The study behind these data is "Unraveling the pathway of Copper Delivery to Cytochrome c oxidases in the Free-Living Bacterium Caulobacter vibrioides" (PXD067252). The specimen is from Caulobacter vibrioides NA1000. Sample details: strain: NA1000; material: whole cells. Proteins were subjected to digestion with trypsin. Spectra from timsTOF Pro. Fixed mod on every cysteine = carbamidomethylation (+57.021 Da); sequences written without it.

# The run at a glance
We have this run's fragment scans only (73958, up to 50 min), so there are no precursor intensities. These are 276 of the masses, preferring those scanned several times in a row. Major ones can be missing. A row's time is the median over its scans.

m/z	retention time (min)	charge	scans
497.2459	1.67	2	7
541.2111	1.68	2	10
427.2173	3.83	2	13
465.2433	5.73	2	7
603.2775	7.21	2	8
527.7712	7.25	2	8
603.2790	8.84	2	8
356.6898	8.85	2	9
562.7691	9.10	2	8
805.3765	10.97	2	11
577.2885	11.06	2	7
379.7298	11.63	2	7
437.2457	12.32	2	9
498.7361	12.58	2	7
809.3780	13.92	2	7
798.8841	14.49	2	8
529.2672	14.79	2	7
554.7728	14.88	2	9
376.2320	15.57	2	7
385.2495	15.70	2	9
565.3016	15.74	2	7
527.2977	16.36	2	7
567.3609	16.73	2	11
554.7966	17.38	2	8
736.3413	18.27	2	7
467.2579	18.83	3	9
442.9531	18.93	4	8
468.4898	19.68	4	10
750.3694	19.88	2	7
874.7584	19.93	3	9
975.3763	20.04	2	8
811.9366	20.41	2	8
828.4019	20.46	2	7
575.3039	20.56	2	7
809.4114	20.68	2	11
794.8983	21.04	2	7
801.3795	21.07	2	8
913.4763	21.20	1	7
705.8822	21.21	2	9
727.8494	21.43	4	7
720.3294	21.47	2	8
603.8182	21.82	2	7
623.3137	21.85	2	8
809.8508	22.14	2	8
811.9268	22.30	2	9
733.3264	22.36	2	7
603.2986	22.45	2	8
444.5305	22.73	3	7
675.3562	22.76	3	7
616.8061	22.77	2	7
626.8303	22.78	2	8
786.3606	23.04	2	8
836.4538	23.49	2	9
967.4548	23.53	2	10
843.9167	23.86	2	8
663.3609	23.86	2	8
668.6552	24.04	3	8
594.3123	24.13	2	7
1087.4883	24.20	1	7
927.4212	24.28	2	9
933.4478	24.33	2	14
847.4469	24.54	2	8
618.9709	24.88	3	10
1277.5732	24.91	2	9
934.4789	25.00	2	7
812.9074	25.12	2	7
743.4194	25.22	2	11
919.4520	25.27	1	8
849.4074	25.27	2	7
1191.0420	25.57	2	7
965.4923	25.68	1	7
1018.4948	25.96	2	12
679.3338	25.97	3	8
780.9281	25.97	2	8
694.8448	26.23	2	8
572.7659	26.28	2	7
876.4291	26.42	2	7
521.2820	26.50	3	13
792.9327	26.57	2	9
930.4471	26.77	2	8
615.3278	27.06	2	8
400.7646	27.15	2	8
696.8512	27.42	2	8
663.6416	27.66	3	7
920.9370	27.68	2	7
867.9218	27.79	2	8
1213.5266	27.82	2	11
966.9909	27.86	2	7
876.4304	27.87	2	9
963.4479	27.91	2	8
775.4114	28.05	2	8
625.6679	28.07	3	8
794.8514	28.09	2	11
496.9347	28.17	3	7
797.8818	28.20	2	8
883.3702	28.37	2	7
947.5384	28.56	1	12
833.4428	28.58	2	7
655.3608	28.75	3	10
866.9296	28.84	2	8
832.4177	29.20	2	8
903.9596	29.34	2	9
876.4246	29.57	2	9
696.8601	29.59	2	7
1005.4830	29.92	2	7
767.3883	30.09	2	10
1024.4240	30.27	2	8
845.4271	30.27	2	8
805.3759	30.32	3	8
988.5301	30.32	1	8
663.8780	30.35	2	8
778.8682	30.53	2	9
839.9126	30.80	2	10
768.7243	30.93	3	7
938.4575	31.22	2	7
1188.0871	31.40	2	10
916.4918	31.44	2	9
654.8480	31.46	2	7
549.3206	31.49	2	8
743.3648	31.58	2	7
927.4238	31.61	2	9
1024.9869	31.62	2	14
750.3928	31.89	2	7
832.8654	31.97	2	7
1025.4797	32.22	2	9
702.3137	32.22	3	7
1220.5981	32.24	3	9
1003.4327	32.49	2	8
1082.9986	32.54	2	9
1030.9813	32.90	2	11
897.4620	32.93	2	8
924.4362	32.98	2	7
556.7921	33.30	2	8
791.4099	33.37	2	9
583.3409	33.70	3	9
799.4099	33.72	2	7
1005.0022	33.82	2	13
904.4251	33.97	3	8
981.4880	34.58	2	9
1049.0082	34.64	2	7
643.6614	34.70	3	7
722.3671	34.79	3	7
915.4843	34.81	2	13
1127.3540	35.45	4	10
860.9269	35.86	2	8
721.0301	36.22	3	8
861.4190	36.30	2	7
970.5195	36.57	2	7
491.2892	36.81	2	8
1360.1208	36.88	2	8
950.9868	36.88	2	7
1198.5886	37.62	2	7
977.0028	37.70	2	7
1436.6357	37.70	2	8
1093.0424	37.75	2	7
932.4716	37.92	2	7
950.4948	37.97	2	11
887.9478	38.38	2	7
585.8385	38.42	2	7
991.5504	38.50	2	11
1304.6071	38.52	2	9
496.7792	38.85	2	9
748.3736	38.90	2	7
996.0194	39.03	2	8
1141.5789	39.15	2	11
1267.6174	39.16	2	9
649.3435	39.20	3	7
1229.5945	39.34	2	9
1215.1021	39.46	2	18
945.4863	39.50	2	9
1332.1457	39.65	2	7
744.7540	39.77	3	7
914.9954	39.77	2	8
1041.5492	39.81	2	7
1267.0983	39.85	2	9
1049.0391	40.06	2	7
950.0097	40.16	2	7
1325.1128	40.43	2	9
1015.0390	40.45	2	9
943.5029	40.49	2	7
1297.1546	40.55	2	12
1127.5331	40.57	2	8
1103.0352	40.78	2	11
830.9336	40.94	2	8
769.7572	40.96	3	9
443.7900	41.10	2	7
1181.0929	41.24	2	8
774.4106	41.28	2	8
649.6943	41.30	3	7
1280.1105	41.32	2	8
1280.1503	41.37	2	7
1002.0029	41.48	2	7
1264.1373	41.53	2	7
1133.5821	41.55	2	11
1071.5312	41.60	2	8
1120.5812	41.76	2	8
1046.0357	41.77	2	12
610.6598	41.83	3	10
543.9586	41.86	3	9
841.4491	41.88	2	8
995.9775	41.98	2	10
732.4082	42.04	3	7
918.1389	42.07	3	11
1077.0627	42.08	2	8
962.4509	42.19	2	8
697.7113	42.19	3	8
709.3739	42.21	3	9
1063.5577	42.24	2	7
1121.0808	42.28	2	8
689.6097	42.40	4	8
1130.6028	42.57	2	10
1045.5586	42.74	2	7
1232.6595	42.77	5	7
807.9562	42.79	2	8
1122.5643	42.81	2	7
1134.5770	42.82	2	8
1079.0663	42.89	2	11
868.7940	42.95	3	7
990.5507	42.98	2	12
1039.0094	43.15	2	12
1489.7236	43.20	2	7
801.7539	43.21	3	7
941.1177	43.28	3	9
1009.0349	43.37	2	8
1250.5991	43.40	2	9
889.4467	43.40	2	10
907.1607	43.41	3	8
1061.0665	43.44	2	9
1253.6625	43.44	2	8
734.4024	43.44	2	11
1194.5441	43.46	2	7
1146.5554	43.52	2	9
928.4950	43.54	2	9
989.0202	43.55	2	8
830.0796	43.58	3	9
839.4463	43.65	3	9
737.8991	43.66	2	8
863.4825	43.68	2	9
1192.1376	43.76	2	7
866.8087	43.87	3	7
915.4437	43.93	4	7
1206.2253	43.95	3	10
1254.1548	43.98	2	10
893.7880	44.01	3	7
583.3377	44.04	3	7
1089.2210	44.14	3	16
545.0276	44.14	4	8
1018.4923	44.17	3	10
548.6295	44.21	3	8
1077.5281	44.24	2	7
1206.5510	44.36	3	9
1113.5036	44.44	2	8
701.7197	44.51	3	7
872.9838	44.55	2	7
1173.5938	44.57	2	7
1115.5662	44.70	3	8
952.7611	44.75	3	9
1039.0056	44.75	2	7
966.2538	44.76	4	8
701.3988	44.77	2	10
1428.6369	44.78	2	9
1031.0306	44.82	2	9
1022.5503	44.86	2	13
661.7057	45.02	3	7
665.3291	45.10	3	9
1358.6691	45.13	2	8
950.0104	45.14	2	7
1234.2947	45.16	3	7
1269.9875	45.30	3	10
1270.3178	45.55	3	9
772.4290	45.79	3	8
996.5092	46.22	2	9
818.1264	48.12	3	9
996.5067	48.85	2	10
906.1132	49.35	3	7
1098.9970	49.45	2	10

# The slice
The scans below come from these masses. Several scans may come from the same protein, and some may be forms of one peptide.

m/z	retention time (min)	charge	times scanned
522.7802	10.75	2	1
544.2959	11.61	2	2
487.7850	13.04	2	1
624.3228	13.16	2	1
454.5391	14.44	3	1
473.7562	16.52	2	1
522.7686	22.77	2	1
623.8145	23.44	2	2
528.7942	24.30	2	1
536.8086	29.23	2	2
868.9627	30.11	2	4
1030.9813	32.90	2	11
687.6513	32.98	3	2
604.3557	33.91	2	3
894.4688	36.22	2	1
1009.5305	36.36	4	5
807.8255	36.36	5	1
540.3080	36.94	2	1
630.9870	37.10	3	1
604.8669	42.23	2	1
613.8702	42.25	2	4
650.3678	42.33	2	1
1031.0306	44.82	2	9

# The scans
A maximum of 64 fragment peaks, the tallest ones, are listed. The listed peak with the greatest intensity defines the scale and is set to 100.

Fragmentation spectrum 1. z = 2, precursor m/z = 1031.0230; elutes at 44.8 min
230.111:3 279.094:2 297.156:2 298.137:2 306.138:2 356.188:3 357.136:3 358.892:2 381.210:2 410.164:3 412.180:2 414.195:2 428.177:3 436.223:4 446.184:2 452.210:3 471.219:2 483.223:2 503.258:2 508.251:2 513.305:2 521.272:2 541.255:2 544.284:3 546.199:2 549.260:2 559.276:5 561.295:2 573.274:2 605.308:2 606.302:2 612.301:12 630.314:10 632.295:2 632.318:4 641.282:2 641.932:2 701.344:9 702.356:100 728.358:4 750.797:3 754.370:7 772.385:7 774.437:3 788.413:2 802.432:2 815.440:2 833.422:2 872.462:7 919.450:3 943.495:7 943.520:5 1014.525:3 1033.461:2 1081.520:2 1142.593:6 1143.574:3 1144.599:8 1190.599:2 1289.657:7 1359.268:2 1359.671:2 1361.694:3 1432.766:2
Call: SLSEAAAAAFQAAGLPPEFGR (99%)
From: Arginine--tRNA ligase (argS, B8H4W0)
Fragment annotation: 508.251: y4, 541.255: b6-H2O, 559.276: b6, 605.308: y5, 612.301: b7-H2O, 630.314: b7, 701.344: b8, 702.356: y6, 754.370: b9-H2O, 772.385: b9, 815.440: y7, 872.462: y8, 919.450: b10, 943.495: y9, 1014.525: y10, 1142.593: y11, 1289.657: y12, 1359.671: b15

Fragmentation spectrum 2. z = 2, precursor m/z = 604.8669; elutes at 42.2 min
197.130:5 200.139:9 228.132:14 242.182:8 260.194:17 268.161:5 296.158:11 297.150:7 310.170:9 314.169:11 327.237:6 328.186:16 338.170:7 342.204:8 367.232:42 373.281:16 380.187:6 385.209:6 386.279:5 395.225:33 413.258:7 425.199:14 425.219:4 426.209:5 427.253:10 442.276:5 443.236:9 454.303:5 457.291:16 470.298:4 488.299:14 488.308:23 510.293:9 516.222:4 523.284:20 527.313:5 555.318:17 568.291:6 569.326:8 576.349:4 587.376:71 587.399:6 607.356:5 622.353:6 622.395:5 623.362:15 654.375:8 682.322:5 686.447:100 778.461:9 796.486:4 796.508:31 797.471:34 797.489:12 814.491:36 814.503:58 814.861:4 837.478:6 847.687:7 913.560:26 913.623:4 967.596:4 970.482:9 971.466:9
Call: (-18.01)-EIAVQVVDILK (75%)
From: Arginine--tRNA ligase (argS, B8H4W0), if the peptide is right
Fragment annotation: 197.130: a2, 200.139: internal VQ-CO, 228.132: internal VQ, 260.194: y2, 268.161: a3, 296.158: b3, 314.169: internal VVD, 328.186: internal VDI, 342.204: internal DIL, 367.232: a4, 373.281: y3, 395.225: b4, 427.253: internal VVDI, 457.291: y8^2, 470.298: y4-H2O, 488.308: y4, 523.284: b5, 587.376: y5, 622.353: b6, 686.447: y6, 796.486: y7-H2O, 797.471: y7-NH3, 814.503: y7, 913.560: y8, 967.596: y9-NH3

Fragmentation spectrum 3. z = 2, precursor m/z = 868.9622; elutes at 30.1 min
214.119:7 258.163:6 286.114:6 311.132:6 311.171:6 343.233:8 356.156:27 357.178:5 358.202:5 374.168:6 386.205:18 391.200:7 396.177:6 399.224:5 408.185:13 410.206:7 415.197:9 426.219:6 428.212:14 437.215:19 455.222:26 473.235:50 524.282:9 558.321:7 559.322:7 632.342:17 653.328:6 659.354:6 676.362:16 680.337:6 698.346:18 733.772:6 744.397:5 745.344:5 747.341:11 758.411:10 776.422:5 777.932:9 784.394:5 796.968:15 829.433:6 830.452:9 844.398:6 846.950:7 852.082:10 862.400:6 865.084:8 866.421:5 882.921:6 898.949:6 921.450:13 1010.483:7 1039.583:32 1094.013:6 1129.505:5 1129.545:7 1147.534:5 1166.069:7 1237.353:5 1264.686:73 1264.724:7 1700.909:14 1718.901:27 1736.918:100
Call: GGAVTSPQPLAEASGAPVK (90%)
From: Uncharacterized protein (CCNA_03900, A0A0H3IA83)
Fragment annotation: 343.233: y3, 386.205: b5, 410.206: internal SPQP, 455.222: b6-H2O, 473.235: b6, 558.321: y6, 676.362: y14^2, 680.337: b8-H2O, 698.346: b8, 758.411: y8, 776.422: y16^2, 829.433: y9, 1039.583: y11, 1264.686: y13, 1736.918: p

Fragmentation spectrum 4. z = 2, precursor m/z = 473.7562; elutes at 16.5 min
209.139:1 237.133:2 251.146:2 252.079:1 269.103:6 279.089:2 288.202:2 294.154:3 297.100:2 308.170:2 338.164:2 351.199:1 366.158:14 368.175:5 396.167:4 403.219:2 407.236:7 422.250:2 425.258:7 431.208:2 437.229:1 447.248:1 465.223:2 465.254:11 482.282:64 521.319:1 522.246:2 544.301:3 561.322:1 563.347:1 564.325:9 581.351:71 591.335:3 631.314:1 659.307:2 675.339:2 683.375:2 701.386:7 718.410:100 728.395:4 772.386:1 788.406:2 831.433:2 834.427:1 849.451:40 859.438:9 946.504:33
Call: PMHVGHLR (99%)
From: Arginine--tRNA ligase (argS, B8H4W0)
Fragment annotation: 209.139: internal HV-CO, 237.133: internal HV, 269.103: internal MH, 288.202: y2, 294.154: internal HVG, 308.170: internal GHL, 338.164: a3, 351.199: y6-NH3^2, 366.158: b3, 368.175: internal MHV, 407.236: internal VGHL, 425.258: y3, 437.229: a4, 465.223: b4, 465.254: y4-NH3, 482.282: y4, 522.246: b5, 564.325: y5-NH3, 581.351: y5, 631.314: a6, 659.307: b6, 701.386: y6-NH3, 718.410: y6, 772.386: b7, 849.451: y7, 946.504: p

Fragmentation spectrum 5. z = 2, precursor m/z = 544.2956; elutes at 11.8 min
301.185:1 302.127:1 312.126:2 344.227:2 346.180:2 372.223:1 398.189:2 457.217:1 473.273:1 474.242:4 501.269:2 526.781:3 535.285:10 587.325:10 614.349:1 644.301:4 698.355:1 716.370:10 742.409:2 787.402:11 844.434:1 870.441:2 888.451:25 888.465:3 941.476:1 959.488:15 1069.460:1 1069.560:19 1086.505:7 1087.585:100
Call: KATAELQNGR (99%)
From: Arginine--tRNA ligase (argS, B8H4W0)
Fragment annotation: 301.185: b3, 344.227: a4, 346.180: y3, 372.223: b4, 457.217: y4-NH3, 473.273: a5, 474.242: y4, 501.269: b5, 535.285: p-H2O^2, 587.325: y5, 614.349: b6, 698.355: y6-H2O, 716.370: y6, 742.409: b7, 787.402: y7, 870.441: y8-H2O, 888.451: y8, 941.476: y9-H2O, 959.488: y9, 1087.585: p

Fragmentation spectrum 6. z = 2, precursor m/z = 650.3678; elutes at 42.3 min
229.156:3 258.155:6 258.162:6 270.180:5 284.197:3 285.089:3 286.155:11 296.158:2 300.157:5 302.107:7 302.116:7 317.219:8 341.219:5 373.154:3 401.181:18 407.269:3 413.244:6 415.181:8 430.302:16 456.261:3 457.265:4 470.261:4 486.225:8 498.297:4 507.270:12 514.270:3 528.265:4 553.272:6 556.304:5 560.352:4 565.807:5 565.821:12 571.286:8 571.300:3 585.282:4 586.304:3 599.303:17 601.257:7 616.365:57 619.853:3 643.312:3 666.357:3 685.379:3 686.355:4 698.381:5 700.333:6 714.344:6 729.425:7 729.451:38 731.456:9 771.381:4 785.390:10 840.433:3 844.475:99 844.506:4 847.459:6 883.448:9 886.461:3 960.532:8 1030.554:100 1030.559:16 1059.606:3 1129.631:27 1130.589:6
Call: AVVWDLGEIAVK (99%)
From: Patatin family phospholipase domain protein (CCNA_03602, A0A0H3CCM4)
Fragment annotation: 229.156: y2-NH3, 258.162: internal VW-CO, 270.180: b3, 284.197: internal IAV, 286.155: internal VW, 300.157: internal LGE, 302.116: internal WD, 317.219: y3, 401.181: internal VWD, 415.181: internal DLGE, 430.302: y4, 456.261: b4, 507.270: y9-NH3^2, 553.272: b5-H2O, 556.304: y10-H2O^2, 571.286: b5, 616.365: y6, 666.357: b6-H2O, 729.451: y7, 844.475: y8, 1030.559: y9, 1129.631: y10

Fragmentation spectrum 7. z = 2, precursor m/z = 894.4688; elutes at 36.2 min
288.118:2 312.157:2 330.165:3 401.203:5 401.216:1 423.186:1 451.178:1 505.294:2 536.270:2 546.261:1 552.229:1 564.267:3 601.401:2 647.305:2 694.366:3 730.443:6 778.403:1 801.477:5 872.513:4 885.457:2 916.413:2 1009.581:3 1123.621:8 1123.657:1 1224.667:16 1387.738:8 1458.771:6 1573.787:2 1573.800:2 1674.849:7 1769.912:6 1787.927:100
Call: LTDAYTGGHAAELLSLR (99%)
From: Patatin family phospholipase domain protein (CCNA_03602, A0A0H3CCM4)
Fragment annotation: 288.118: internal TDA, 312.157: b3-H2O, 330.165: b3, 401.203: b4, 505.294: y9^2, 536.270: a5, 546.261: b5-H2O, 564.267: b5, 601.401: y5, 647.305: b6-H2O, 694.366: y13^2, 730.443: y6, 778.403: y15-H2O^2, 801.477: y7, 872.513: y8, 885.457: p-H2O^2, 916.413: b9, 1009.581: y9, 1123.621: y11, 1224.667: y12, 1387.738: y13, 1458.771: y14, 1573.800: y15, 1674.849: y16, 1787.927: p

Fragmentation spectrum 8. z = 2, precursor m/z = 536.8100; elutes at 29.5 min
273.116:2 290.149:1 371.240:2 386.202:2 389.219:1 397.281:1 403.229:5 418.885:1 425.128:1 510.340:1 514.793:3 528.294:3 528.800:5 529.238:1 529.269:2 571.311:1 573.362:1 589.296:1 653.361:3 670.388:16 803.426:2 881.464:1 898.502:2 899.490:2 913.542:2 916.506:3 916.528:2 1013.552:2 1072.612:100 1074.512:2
Call: RITLADLDR (99%)
From: Arginine--tRNA ligase (argS, B8H4W0)
Fragment annotation: 273.116: y2-NH3, 290.149: y2, 371.240: b3, 386.202: y3-NH3, 403.229: y3, 528.294: p-NH3^2, 589.296: y5, 653.361: b6-NH3, 670.388: b6, 803.426: y7, 881.464: b8-NH3, 898.502: b8, 899.490: y8-NH3, 916.506: y8, 1072.612: p

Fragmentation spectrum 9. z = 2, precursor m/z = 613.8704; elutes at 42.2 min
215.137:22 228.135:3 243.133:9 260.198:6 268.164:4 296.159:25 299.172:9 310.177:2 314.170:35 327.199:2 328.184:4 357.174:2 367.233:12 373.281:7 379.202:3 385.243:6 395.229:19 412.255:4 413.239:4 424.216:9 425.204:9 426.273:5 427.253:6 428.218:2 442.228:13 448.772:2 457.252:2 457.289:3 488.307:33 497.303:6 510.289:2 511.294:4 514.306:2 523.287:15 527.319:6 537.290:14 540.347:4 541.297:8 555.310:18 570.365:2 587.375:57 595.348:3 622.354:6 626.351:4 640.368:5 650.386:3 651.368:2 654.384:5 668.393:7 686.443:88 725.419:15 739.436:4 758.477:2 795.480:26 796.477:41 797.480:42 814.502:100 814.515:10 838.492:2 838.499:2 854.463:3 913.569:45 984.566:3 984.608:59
Call: EIAVQVVDILK (99%)
From: Arginine--tRNA ligase (argS, B8H4W0)
Fragment annotation: 215.137: a2, 228.135: internal VQ, 243.133: b2, 260.198: y2, 296.159: b3-H2O, 299.172: internal AVQ, 314.170: b3, 328.184: internal VDI, 373.281: y3, 385.243: a4, 395.229: b4-H2O, 412.255: internal IAVQ, 413.239: b4, 426.273: internal VQVV, 427.253: internal VVDI, 442.228: internal QVVD, 448.772: y8-NH3^2, 457.289: y8^2, 488.307: y4, 523.287: b5-H2O, 540.347: y10-H2O^2, 541.297: b5, 587.375: y5, 622.354: b6-H2O, 640.368: b6, 686.443: y6, 739.436: b7, 797.480: y7-NH3, 814.502: y7, 854.463: b8, 913.569: y8, 984.608: y9

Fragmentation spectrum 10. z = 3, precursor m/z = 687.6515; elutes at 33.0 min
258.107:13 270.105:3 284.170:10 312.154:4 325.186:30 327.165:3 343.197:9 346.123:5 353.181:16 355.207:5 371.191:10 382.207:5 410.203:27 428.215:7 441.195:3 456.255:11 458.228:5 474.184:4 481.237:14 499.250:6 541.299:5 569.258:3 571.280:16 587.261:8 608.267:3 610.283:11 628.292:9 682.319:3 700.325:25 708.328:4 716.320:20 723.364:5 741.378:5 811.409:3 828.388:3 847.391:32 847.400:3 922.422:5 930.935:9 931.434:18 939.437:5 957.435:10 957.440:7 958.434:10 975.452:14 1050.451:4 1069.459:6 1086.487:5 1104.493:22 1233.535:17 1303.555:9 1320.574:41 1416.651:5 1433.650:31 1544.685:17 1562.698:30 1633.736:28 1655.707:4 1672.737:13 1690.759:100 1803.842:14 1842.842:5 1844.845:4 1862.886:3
Call: EAGLGAELSEEQFEDTAHK (99%)
From: Arginine--tRNA ligase (argS, B8H4W0)
Fragment annotation: 258.107: b3, 284.170: y2, 343.197: a4, 346.123: internal SEE, 353.181: b4-H2O, 355.207: y3, 371.191: b4, 410.203: b5-H2O, 428.215: b5, 456.255: y4, 474.184: internal SEEQ, 481.237: b6-H2O, 499.250: b6, 571.280: y5, 608.267: y10-H2O^2, 610.283: b7-H2O, 628.292: b7, 682.319: y6-H2O, 700.325: y6, 708.328: y12-H2O^2, 723.364: b8-H2O, 741.378: b8, 847.391: y7, 922.422: y17-NH3^2, 930.935: y17^2, 931.434: y17^2 isotope, 939.437: b10-H2O, 957.440: b10, 958.434: y8-NH3, 975.452: y8, 1086.487: b11, 1104.493: y9, 1233.535: y10, 1303.555: y11-NH3, 1320.574: y11, 1433.650: y12, 1544.685: y13-H2O, 1562.698: y13, 1633.736: y14, 1672.737: y15-H2O, 1690.759: y15, 1803.842: y16, 1842.842: y17-H2O

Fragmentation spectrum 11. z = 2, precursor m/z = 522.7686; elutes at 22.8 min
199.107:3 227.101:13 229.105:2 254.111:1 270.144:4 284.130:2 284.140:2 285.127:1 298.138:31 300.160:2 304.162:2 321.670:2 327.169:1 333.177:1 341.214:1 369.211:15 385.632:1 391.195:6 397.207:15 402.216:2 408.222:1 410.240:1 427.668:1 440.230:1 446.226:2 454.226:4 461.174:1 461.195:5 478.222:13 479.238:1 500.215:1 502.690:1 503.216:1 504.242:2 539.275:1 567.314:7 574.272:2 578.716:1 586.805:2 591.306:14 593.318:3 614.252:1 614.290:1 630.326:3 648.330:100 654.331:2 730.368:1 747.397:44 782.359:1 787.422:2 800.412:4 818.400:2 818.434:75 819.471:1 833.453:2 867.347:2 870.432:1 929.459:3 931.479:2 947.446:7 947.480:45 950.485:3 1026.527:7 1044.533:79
Call: unknown

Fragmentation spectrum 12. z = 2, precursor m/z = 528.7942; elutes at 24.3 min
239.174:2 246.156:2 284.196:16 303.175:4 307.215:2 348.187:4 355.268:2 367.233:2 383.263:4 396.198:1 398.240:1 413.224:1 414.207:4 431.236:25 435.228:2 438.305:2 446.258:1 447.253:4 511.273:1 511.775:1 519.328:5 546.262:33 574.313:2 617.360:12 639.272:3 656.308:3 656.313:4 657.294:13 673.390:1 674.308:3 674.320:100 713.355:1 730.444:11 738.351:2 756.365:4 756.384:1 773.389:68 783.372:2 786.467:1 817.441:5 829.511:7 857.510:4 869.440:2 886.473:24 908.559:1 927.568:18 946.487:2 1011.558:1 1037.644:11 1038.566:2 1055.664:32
Call: GLLVQDQGAR (99%)
From: Arginine--tRNA ligase (argS, B8H4W0)
Fragment annotation: 246.156: y2, 284.196: b3, 303.175: y3, 355.268: a4, 383.263: b4, 413.224: y4-H2O, 414.207: y4-NH3, 431.236: y4, 435.228: y8-NH3^2, 546.262: y5, 656.313: y6-H2O, 657.294: y6-NH3, 674.320: y6, 756.365: y7-NH3, 773.389: y7, 869.440: y8-NH3, 886.473: y8
Likely interfering peptide: KPVIGIVGGSK (2+), giving 348.187: y4, 438.305: b4, 447.253: y5, 617.360: y7, 730.444: y8, 829.511: y9, 908.559: b10

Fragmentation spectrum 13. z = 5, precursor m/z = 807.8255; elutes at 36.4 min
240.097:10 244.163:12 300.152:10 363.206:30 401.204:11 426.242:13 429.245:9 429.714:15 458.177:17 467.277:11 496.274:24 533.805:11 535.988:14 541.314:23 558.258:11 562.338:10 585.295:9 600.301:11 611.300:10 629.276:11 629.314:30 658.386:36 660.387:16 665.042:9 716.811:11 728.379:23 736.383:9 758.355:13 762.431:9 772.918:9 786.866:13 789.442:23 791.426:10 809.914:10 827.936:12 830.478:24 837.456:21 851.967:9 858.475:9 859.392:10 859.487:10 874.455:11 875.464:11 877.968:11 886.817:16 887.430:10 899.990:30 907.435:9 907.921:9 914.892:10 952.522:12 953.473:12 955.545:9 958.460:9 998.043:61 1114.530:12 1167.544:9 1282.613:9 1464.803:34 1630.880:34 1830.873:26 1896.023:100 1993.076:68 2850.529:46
Call: AVEVETVEQEAPPPAPVVEAPPPAPAPVAETKPAEPQAPK (90%)
From: Uncharacterized protein (CCNA_03900, A0A0H3IA83)
Fragment annotation: 244.163: y2, 300.152: b3, 401.204: internal VAET, 426.242: y4-NH3, 496.274: internal PVVEA, 533.805: y10^2, 611.300: b6-H2O, 629.314: b6, 665.042: y20^3, 728.379: b7, 837.456: y8, 899.990: y18^2, 1114.530: b10, 1167.544: b11-H2O, 1282.613: b12, 1630.880: y16, 1896.023: y19, 1993.076: y20, 2850.529: y29

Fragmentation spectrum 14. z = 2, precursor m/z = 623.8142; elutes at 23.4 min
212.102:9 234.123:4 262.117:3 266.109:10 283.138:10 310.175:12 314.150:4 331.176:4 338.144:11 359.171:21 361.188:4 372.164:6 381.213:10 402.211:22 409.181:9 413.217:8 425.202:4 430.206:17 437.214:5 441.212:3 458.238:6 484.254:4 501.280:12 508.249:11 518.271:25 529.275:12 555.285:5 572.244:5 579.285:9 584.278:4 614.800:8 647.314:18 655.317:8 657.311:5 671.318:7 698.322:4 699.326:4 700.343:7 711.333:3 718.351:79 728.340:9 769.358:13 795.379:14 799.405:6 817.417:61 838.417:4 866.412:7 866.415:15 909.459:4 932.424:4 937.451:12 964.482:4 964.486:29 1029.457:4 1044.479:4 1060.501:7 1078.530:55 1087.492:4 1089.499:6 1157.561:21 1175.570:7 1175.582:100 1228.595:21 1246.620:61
Call: APNFVAEHAYK (99%)
From: Arginine--tRNA ligase (argS, B8H4W0)
Fragment annotation: 212.102: internal PN, 234.123: internal NF-CO, 262.117: internal NF, 266.109: b3-NH3, 283.138: b3, 310.175: y2, 338.144: internal AEH, 359.171: internal PNF, 361.188: internal NFV, 372.164: internal HAY, 381.213: y3, 402.211: a4, 409.181: internal AEHA, 425.202: b8-NH3^2, 430.206: b4, 437.214: internal VAEH, 458.238: internal PNFV, 501.280: a5, 518.271: y4, 529.275: b5, 579.285: y10-H2O^2, 647.314: y5, 700.343: y6-H2O, 718.351: y6, 799.405: y7-H2O, 817.417: y7, 838.417: a8, 866.415: b8, 909.459: a9, 937.451: b9, 964.486: y8, 1078.530: y9, 1157.561: y10-H2O, 1175.582: y10, 1246.620: p

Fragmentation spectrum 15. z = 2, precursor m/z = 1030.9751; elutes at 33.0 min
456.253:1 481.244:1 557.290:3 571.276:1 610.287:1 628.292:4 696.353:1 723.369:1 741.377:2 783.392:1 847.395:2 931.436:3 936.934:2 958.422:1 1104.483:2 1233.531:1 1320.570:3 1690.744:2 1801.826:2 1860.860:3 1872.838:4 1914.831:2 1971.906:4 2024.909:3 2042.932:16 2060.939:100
The same neutral mass as scan 10, in a different charge state and at about the same time. Recurring here: that scan's b8, y4, y5, y7, y9, y10, y11 and y15.
Call: EAGLGAELSEEQFEDTAHK (99%)
From: Arginine--tRNA ligase (argS, B8H4W0)
Fragment annotation: 456.253: y4, 481.244: b6-H2O, 571.276: y5, 610.287: b7-H2O, 628.292: b7, 723.369: b8-H2O, 741.377: b8, 847.395: y7, 958.422: y8-NH3, 1104.483: y9, 1233.531: y10, 1320.570: y11, 1690.744: y15, 1860.860: y17, 1914.831: b18, 2060.939: p

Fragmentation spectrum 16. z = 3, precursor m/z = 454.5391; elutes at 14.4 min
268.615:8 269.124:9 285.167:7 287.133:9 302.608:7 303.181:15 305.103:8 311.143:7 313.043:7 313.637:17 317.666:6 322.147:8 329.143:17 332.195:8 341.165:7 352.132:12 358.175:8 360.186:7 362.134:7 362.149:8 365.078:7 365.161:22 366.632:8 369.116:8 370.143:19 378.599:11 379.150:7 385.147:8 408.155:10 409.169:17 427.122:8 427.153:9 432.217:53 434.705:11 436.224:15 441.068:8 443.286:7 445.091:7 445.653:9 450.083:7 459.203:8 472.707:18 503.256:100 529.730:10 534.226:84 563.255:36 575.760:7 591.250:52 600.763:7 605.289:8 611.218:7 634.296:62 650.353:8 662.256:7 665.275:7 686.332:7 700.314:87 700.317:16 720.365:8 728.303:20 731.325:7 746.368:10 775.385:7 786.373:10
Call: FRDDGHMAGAER (99%)
From: Methyl-accepting chemotaxis protein (CCNA_02402, A0A0H3CAJ9)
Fragment annotation: 287.133: y2-NH3, 329.143: internal AGAE, 358.175: y3-NH3, 432.217: y4, 503.256: y5, 529.730: b10^2, 534.226: b4, 563.255: a5, 591.250: b5, 634.296: y6, 700.314: a6, 728.303: b6

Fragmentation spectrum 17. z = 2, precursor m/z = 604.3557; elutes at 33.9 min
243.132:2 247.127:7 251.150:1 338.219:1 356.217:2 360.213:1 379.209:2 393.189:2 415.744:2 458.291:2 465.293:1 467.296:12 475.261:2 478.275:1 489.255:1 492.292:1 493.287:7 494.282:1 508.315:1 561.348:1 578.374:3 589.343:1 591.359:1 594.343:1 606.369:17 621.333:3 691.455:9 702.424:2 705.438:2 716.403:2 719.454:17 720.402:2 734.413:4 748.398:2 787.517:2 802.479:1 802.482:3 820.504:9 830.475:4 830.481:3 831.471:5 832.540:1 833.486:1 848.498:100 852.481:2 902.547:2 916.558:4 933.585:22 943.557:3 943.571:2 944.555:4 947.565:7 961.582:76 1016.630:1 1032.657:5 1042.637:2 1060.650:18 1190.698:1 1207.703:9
Call: KVQHLLEIVE (99%)
From: Large ribosomal subunit protein uL30 (rpmD, B8H4F2)
Fragment annotation: 243.132: internal LE, 247.127: y2, 251.150: internal HL, 338.219: b3-H2O, 356.217: internal LLE, 360.213: y3, 379.209: internal QHL, 415.744: b7-H2O^2, 465.293: a4, 478.275: internal VQHL, 489.255: y4, 492.292: internal QHLL, 493.287: b4, 578.374: a5, 589.343: b5-NH3, 606.369: b5, 691.455: a6, 702.424: b6-NH3, 719.454: b6, 820.504: a7, 830.481: b7-H2O, 831.471: b7-NH3, 848.498: b7, 852.481: y7, 933.585: a8, 943.571: b8-H2O, 944.555: b8-NH3, 961.582: b8, 1032.657: a9, 1042.637: b9-H2O, 1060.650: b9, 1207.703: p

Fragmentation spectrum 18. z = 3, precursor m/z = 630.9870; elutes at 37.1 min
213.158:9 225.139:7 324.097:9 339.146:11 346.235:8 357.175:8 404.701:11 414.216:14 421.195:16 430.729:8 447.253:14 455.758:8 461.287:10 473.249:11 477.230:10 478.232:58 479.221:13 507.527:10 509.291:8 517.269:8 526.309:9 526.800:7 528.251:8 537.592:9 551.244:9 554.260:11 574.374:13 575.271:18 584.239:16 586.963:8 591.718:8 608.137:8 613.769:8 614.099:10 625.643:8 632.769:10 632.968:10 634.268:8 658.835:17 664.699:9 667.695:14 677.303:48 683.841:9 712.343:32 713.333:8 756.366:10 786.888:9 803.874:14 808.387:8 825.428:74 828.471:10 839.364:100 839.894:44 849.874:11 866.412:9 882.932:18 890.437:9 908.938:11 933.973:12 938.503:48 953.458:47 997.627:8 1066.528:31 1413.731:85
Call: KSFDPHLILYCVDQR (99%)
From: Arginine--tRNA ligase (argS, B8H4W0)
Fragment annotation: 404.701: b7-NH3^2, 461.287: internal PHLI, 477.230: y7^2, 478.232: b4, 517.269: y4, 526.309: b9^2, 574.374: internal PHLIL, 658.835: y10^2, 677.303: y5, 712.343: b6, 756.366: y12-NH3^2, 808.387: b7-NH3, 825.428: b7, 938.503: b8, 953.458: y7, 1066.528: y8, 1413.731: y11

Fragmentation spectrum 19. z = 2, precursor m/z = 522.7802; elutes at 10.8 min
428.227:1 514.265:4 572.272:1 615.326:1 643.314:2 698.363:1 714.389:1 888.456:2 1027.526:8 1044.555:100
Call: RAAESGAVAGR (90%)
From: Arginine--tRNA ligase (argS, B8H4W0)
Fragment annotation: 428.227: b4, 514.265: p-NH3^2, 572.272: b6, 643.314: b7, 888.456: y10, 1044.555: p

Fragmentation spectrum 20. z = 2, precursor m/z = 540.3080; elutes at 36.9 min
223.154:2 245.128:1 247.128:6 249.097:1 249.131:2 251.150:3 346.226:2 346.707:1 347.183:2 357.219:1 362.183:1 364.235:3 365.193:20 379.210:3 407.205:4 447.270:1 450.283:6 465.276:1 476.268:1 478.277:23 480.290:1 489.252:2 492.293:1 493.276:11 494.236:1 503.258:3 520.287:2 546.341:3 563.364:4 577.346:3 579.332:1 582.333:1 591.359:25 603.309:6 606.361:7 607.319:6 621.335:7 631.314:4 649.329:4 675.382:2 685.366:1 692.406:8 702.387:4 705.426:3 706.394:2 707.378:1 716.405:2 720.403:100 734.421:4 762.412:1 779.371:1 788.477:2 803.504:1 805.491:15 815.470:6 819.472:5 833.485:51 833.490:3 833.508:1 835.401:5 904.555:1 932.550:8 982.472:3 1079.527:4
Compared with scan 17, the neutral mass is about 128.10 Da lighter. Shared peaks include that scan's y2 and y4. Moved by the same mass: scan 17's b4 to 365.193 (b3 here), b5 to 478.277 (b4 here), b6 to 591.359 (b5 here), b7 to 720.403 (b6 here), b8 to 833.490 (b7 here).
Call: VQHLLEIVE (99%)
From: Large ribosomal subunit protein uL30 (rpmD, B8H4F2)
Fragment annotation: 223.154: internal HL-CO, 247.128: y2, 251.150: internal HL, 347.183: b3-H2O, 364.235: internal HLL, 365.193: b3, 379.210: internal QHL, 450.283: a4, 478.277: b4, 489.252: y4, 492.293: internal QHLL, 493.276: internal HLLE, 563.364: a5, 591.359: b5, 692.406: a6, 702.387: b6-H2O, 720.403: b6, 805.491: a7, 815.470: b7-H2O, 833.490: b7, 904.555: a8, 932.550: b8

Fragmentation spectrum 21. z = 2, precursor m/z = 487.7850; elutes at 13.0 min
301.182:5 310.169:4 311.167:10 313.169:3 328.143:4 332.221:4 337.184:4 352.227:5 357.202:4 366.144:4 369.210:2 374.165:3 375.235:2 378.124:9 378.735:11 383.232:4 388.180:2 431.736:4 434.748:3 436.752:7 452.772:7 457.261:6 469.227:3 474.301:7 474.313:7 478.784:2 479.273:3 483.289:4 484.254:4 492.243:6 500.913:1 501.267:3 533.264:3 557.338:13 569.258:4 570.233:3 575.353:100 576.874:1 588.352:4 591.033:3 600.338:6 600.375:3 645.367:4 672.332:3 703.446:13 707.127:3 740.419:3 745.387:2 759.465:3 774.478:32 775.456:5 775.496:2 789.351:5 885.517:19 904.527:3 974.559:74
Call: AEAKTVTVR (99%)
From: Large ribosomal subunit protein uL30 (rpmD, B8H4F2)
Fragment annotation: 352.227: y6^2, 375.235: y3, 474.301: y4, 478.784: p-H2O^2, 479.273: p-NH3^2, 501.267: b5, 557.338: y5-H2O, 575.353: y5, 600.338: b6, 703.446: y6, 774.478: y7, 885.517: y8-H2O, 974.559: p

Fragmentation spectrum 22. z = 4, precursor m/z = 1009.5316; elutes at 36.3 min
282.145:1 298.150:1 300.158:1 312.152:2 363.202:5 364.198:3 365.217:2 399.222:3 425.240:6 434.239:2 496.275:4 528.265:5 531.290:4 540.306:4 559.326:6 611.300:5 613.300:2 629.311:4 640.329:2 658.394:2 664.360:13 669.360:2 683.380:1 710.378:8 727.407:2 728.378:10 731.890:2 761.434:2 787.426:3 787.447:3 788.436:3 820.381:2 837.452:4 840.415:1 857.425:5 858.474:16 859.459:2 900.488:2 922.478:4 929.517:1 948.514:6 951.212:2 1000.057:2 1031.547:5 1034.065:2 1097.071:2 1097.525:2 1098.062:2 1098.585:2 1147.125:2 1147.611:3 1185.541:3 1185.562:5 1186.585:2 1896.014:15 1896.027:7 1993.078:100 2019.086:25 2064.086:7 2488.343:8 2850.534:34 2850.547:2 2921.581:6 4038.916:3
Same neutral mass as scan 13, at another charge and at about the same time. Recurring here: that scan's b3, b6, b7, y8, y19, y20 and y29.
Call: AVEVETVEQEAPPPAPVVEAPPPAPAPVAETKPAEPQAPK (90%)
From: Uncharacterized protein (CCNA_03900, A0A0H3IA83)
Fragment annotation: 282.145: b3-H2O, 300.158: b3, 363.202: internal APPP, 365.217: internal PAPV, 399.222: b4, 425.240: internal PVVE, 434.239: internal PPAPA, 496.275: internal PVVEA, 528.265: b5, 531.290: internal PPPAPA, 540.306: y5, 559.326: internal PPPAPV, 611.300: b6-H2O, 629.311: b6, 669.360: y6, 683.380: y13^2, 710.378: b7-H2O, 728.378: b7, 731.890: y14^2, 837.452: y8, 857.425: b8, 948.514: y19^2, 1097.071: y22^2, 1185.562: b11, 1896.027: y19, 1993.078: y20, 2064.086: y21, 2488.343: y25, 2850.534: y29, 2921.581: y30

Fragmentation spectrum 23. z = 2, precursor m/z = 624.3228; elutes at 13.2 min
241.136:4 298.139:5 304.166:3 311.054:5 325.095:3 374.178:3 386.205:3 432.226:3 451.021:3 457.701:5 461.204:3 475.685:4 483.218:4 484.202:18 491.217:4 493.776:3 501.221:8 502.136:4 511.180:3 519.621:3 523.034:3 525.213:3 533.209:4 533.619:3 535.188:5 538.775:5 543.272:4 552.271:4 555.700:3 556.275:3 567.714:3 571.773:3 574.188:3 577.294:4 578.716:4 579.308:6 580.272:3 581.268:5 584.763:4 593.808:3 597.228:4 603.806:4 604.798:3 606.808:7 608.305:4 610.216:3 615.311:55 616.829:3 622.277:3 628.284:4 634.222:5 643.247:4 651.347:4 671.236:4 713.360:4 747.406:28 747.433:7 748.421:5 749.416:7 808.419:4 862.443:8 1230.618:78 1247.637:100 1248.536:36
Call: QKEDPAFKER (90%)
From: Arginine--tRNA ligase (argS, B8H4W0)
Fragment annotation: 304.166: y2, 386.205: b3, 483.218: b4-H2O, 484.202: b4-NH3, 501.221: b4, 580.272: b5-H2O, 581.268: b5-NH3, 615.311: p-H2O^2, 747.406: y6, 862.443: y7, 1247.637: p

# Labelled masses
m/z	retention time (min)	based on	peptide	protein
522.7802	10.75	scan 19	RAAESGAVAGR	argS
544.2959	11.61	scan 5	KATAELQNGR	argS
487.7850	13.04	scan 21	AEAKTVTVR	rpmD
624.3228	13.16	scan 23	QKEDPAFKER	argS
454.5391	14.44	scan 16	FRDDGHMAGAER	Methyl-accepting chemotaxis protein (A0A0H3CAJ9)
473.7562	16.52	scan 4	PMHVGHLR	argS
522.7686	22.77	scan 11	no label	-
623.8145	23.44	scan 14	APNFVAEHAYK	argS
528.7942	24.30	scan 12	GLLVQDQGAR	argS
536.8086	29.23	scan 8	RITLADLDR	argS
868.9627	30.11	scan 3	GGAVTSPQPLAEASGAPVK	Uncharacterized protein (A0A0H3IA83)
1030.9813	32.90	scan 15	EAGLGAELSEEQFEDTAHK	argS
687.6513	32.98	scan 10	EAGLGAELSEEQFEDTAHK	argS
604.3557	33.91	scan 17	KVQHLLEIVE	rpmD
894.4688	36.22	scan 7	LTDAYTGGHAAELLSLR	Patatin family phospholipase domain protein (A0A0H3CCM4)
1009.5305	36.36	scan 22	AVEVETVEQEAPPPAPVVEAPPPAPAPVAETKPAEPQAPK	Uncharacterized protein (A0A0H3IA83)
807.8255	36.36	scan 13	AVEVETVEQEAPPPAPVVEAPPPAPAPVAETKPAEPQAPK	Uncharacterized protein (A0A0H3IA83)
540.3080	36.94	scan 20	VQHLLEIVE	rpmD
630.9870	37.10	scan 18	KSFDPHLILYCVDQR	argS
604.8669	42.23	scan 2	(-18.01)-EIAVQVVDILK (uncertain)	argS, if the peptide is right
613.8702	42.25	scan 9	EIAVQVVDILK	argS
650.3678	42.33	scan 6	AVVWDLGEIAVK	Patatin family phospholipase domain protein (A0A0H3CCM4)
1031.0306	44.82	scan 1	SLSEAAAAAFQAAGLPPEFGR	argS

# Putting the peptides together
- Scans 1, 4, 5, 8, 9, 10, 12, 14, 15, 18, 19 and 23: 11 peptides of Arginine--tRNA ligase (argS, B8H4W0). These scans cover residues 7-27, 57-67, 128-135, 210-218, 227-236, 239-248, 301-310, 350-364, 430-448, 498-508 and 538-548 of its 600 residues. Scan 2 may belong here too.
- Scans 3, 13 and 22: 2 peptides of Uncharacterized protein (CCNA_03900, A0A0H3IA83). These scans cover residues 38-56 and 76-115 of its 121 residues.
- Scans 6 and 7: 2 peptides of Patatin family phospholipase domain protein (CCNA_03602, A0A0H3CCM4). These scans cover residues 133-149 and 203-214 of its 424 residues.
- Scans 17, 20 and 21: 3 peptides of Large ribosomal subunit protein uL30 (rpmD, B8H4F2). These scans cover residues 2-10 and 52-61 of its 61 residues.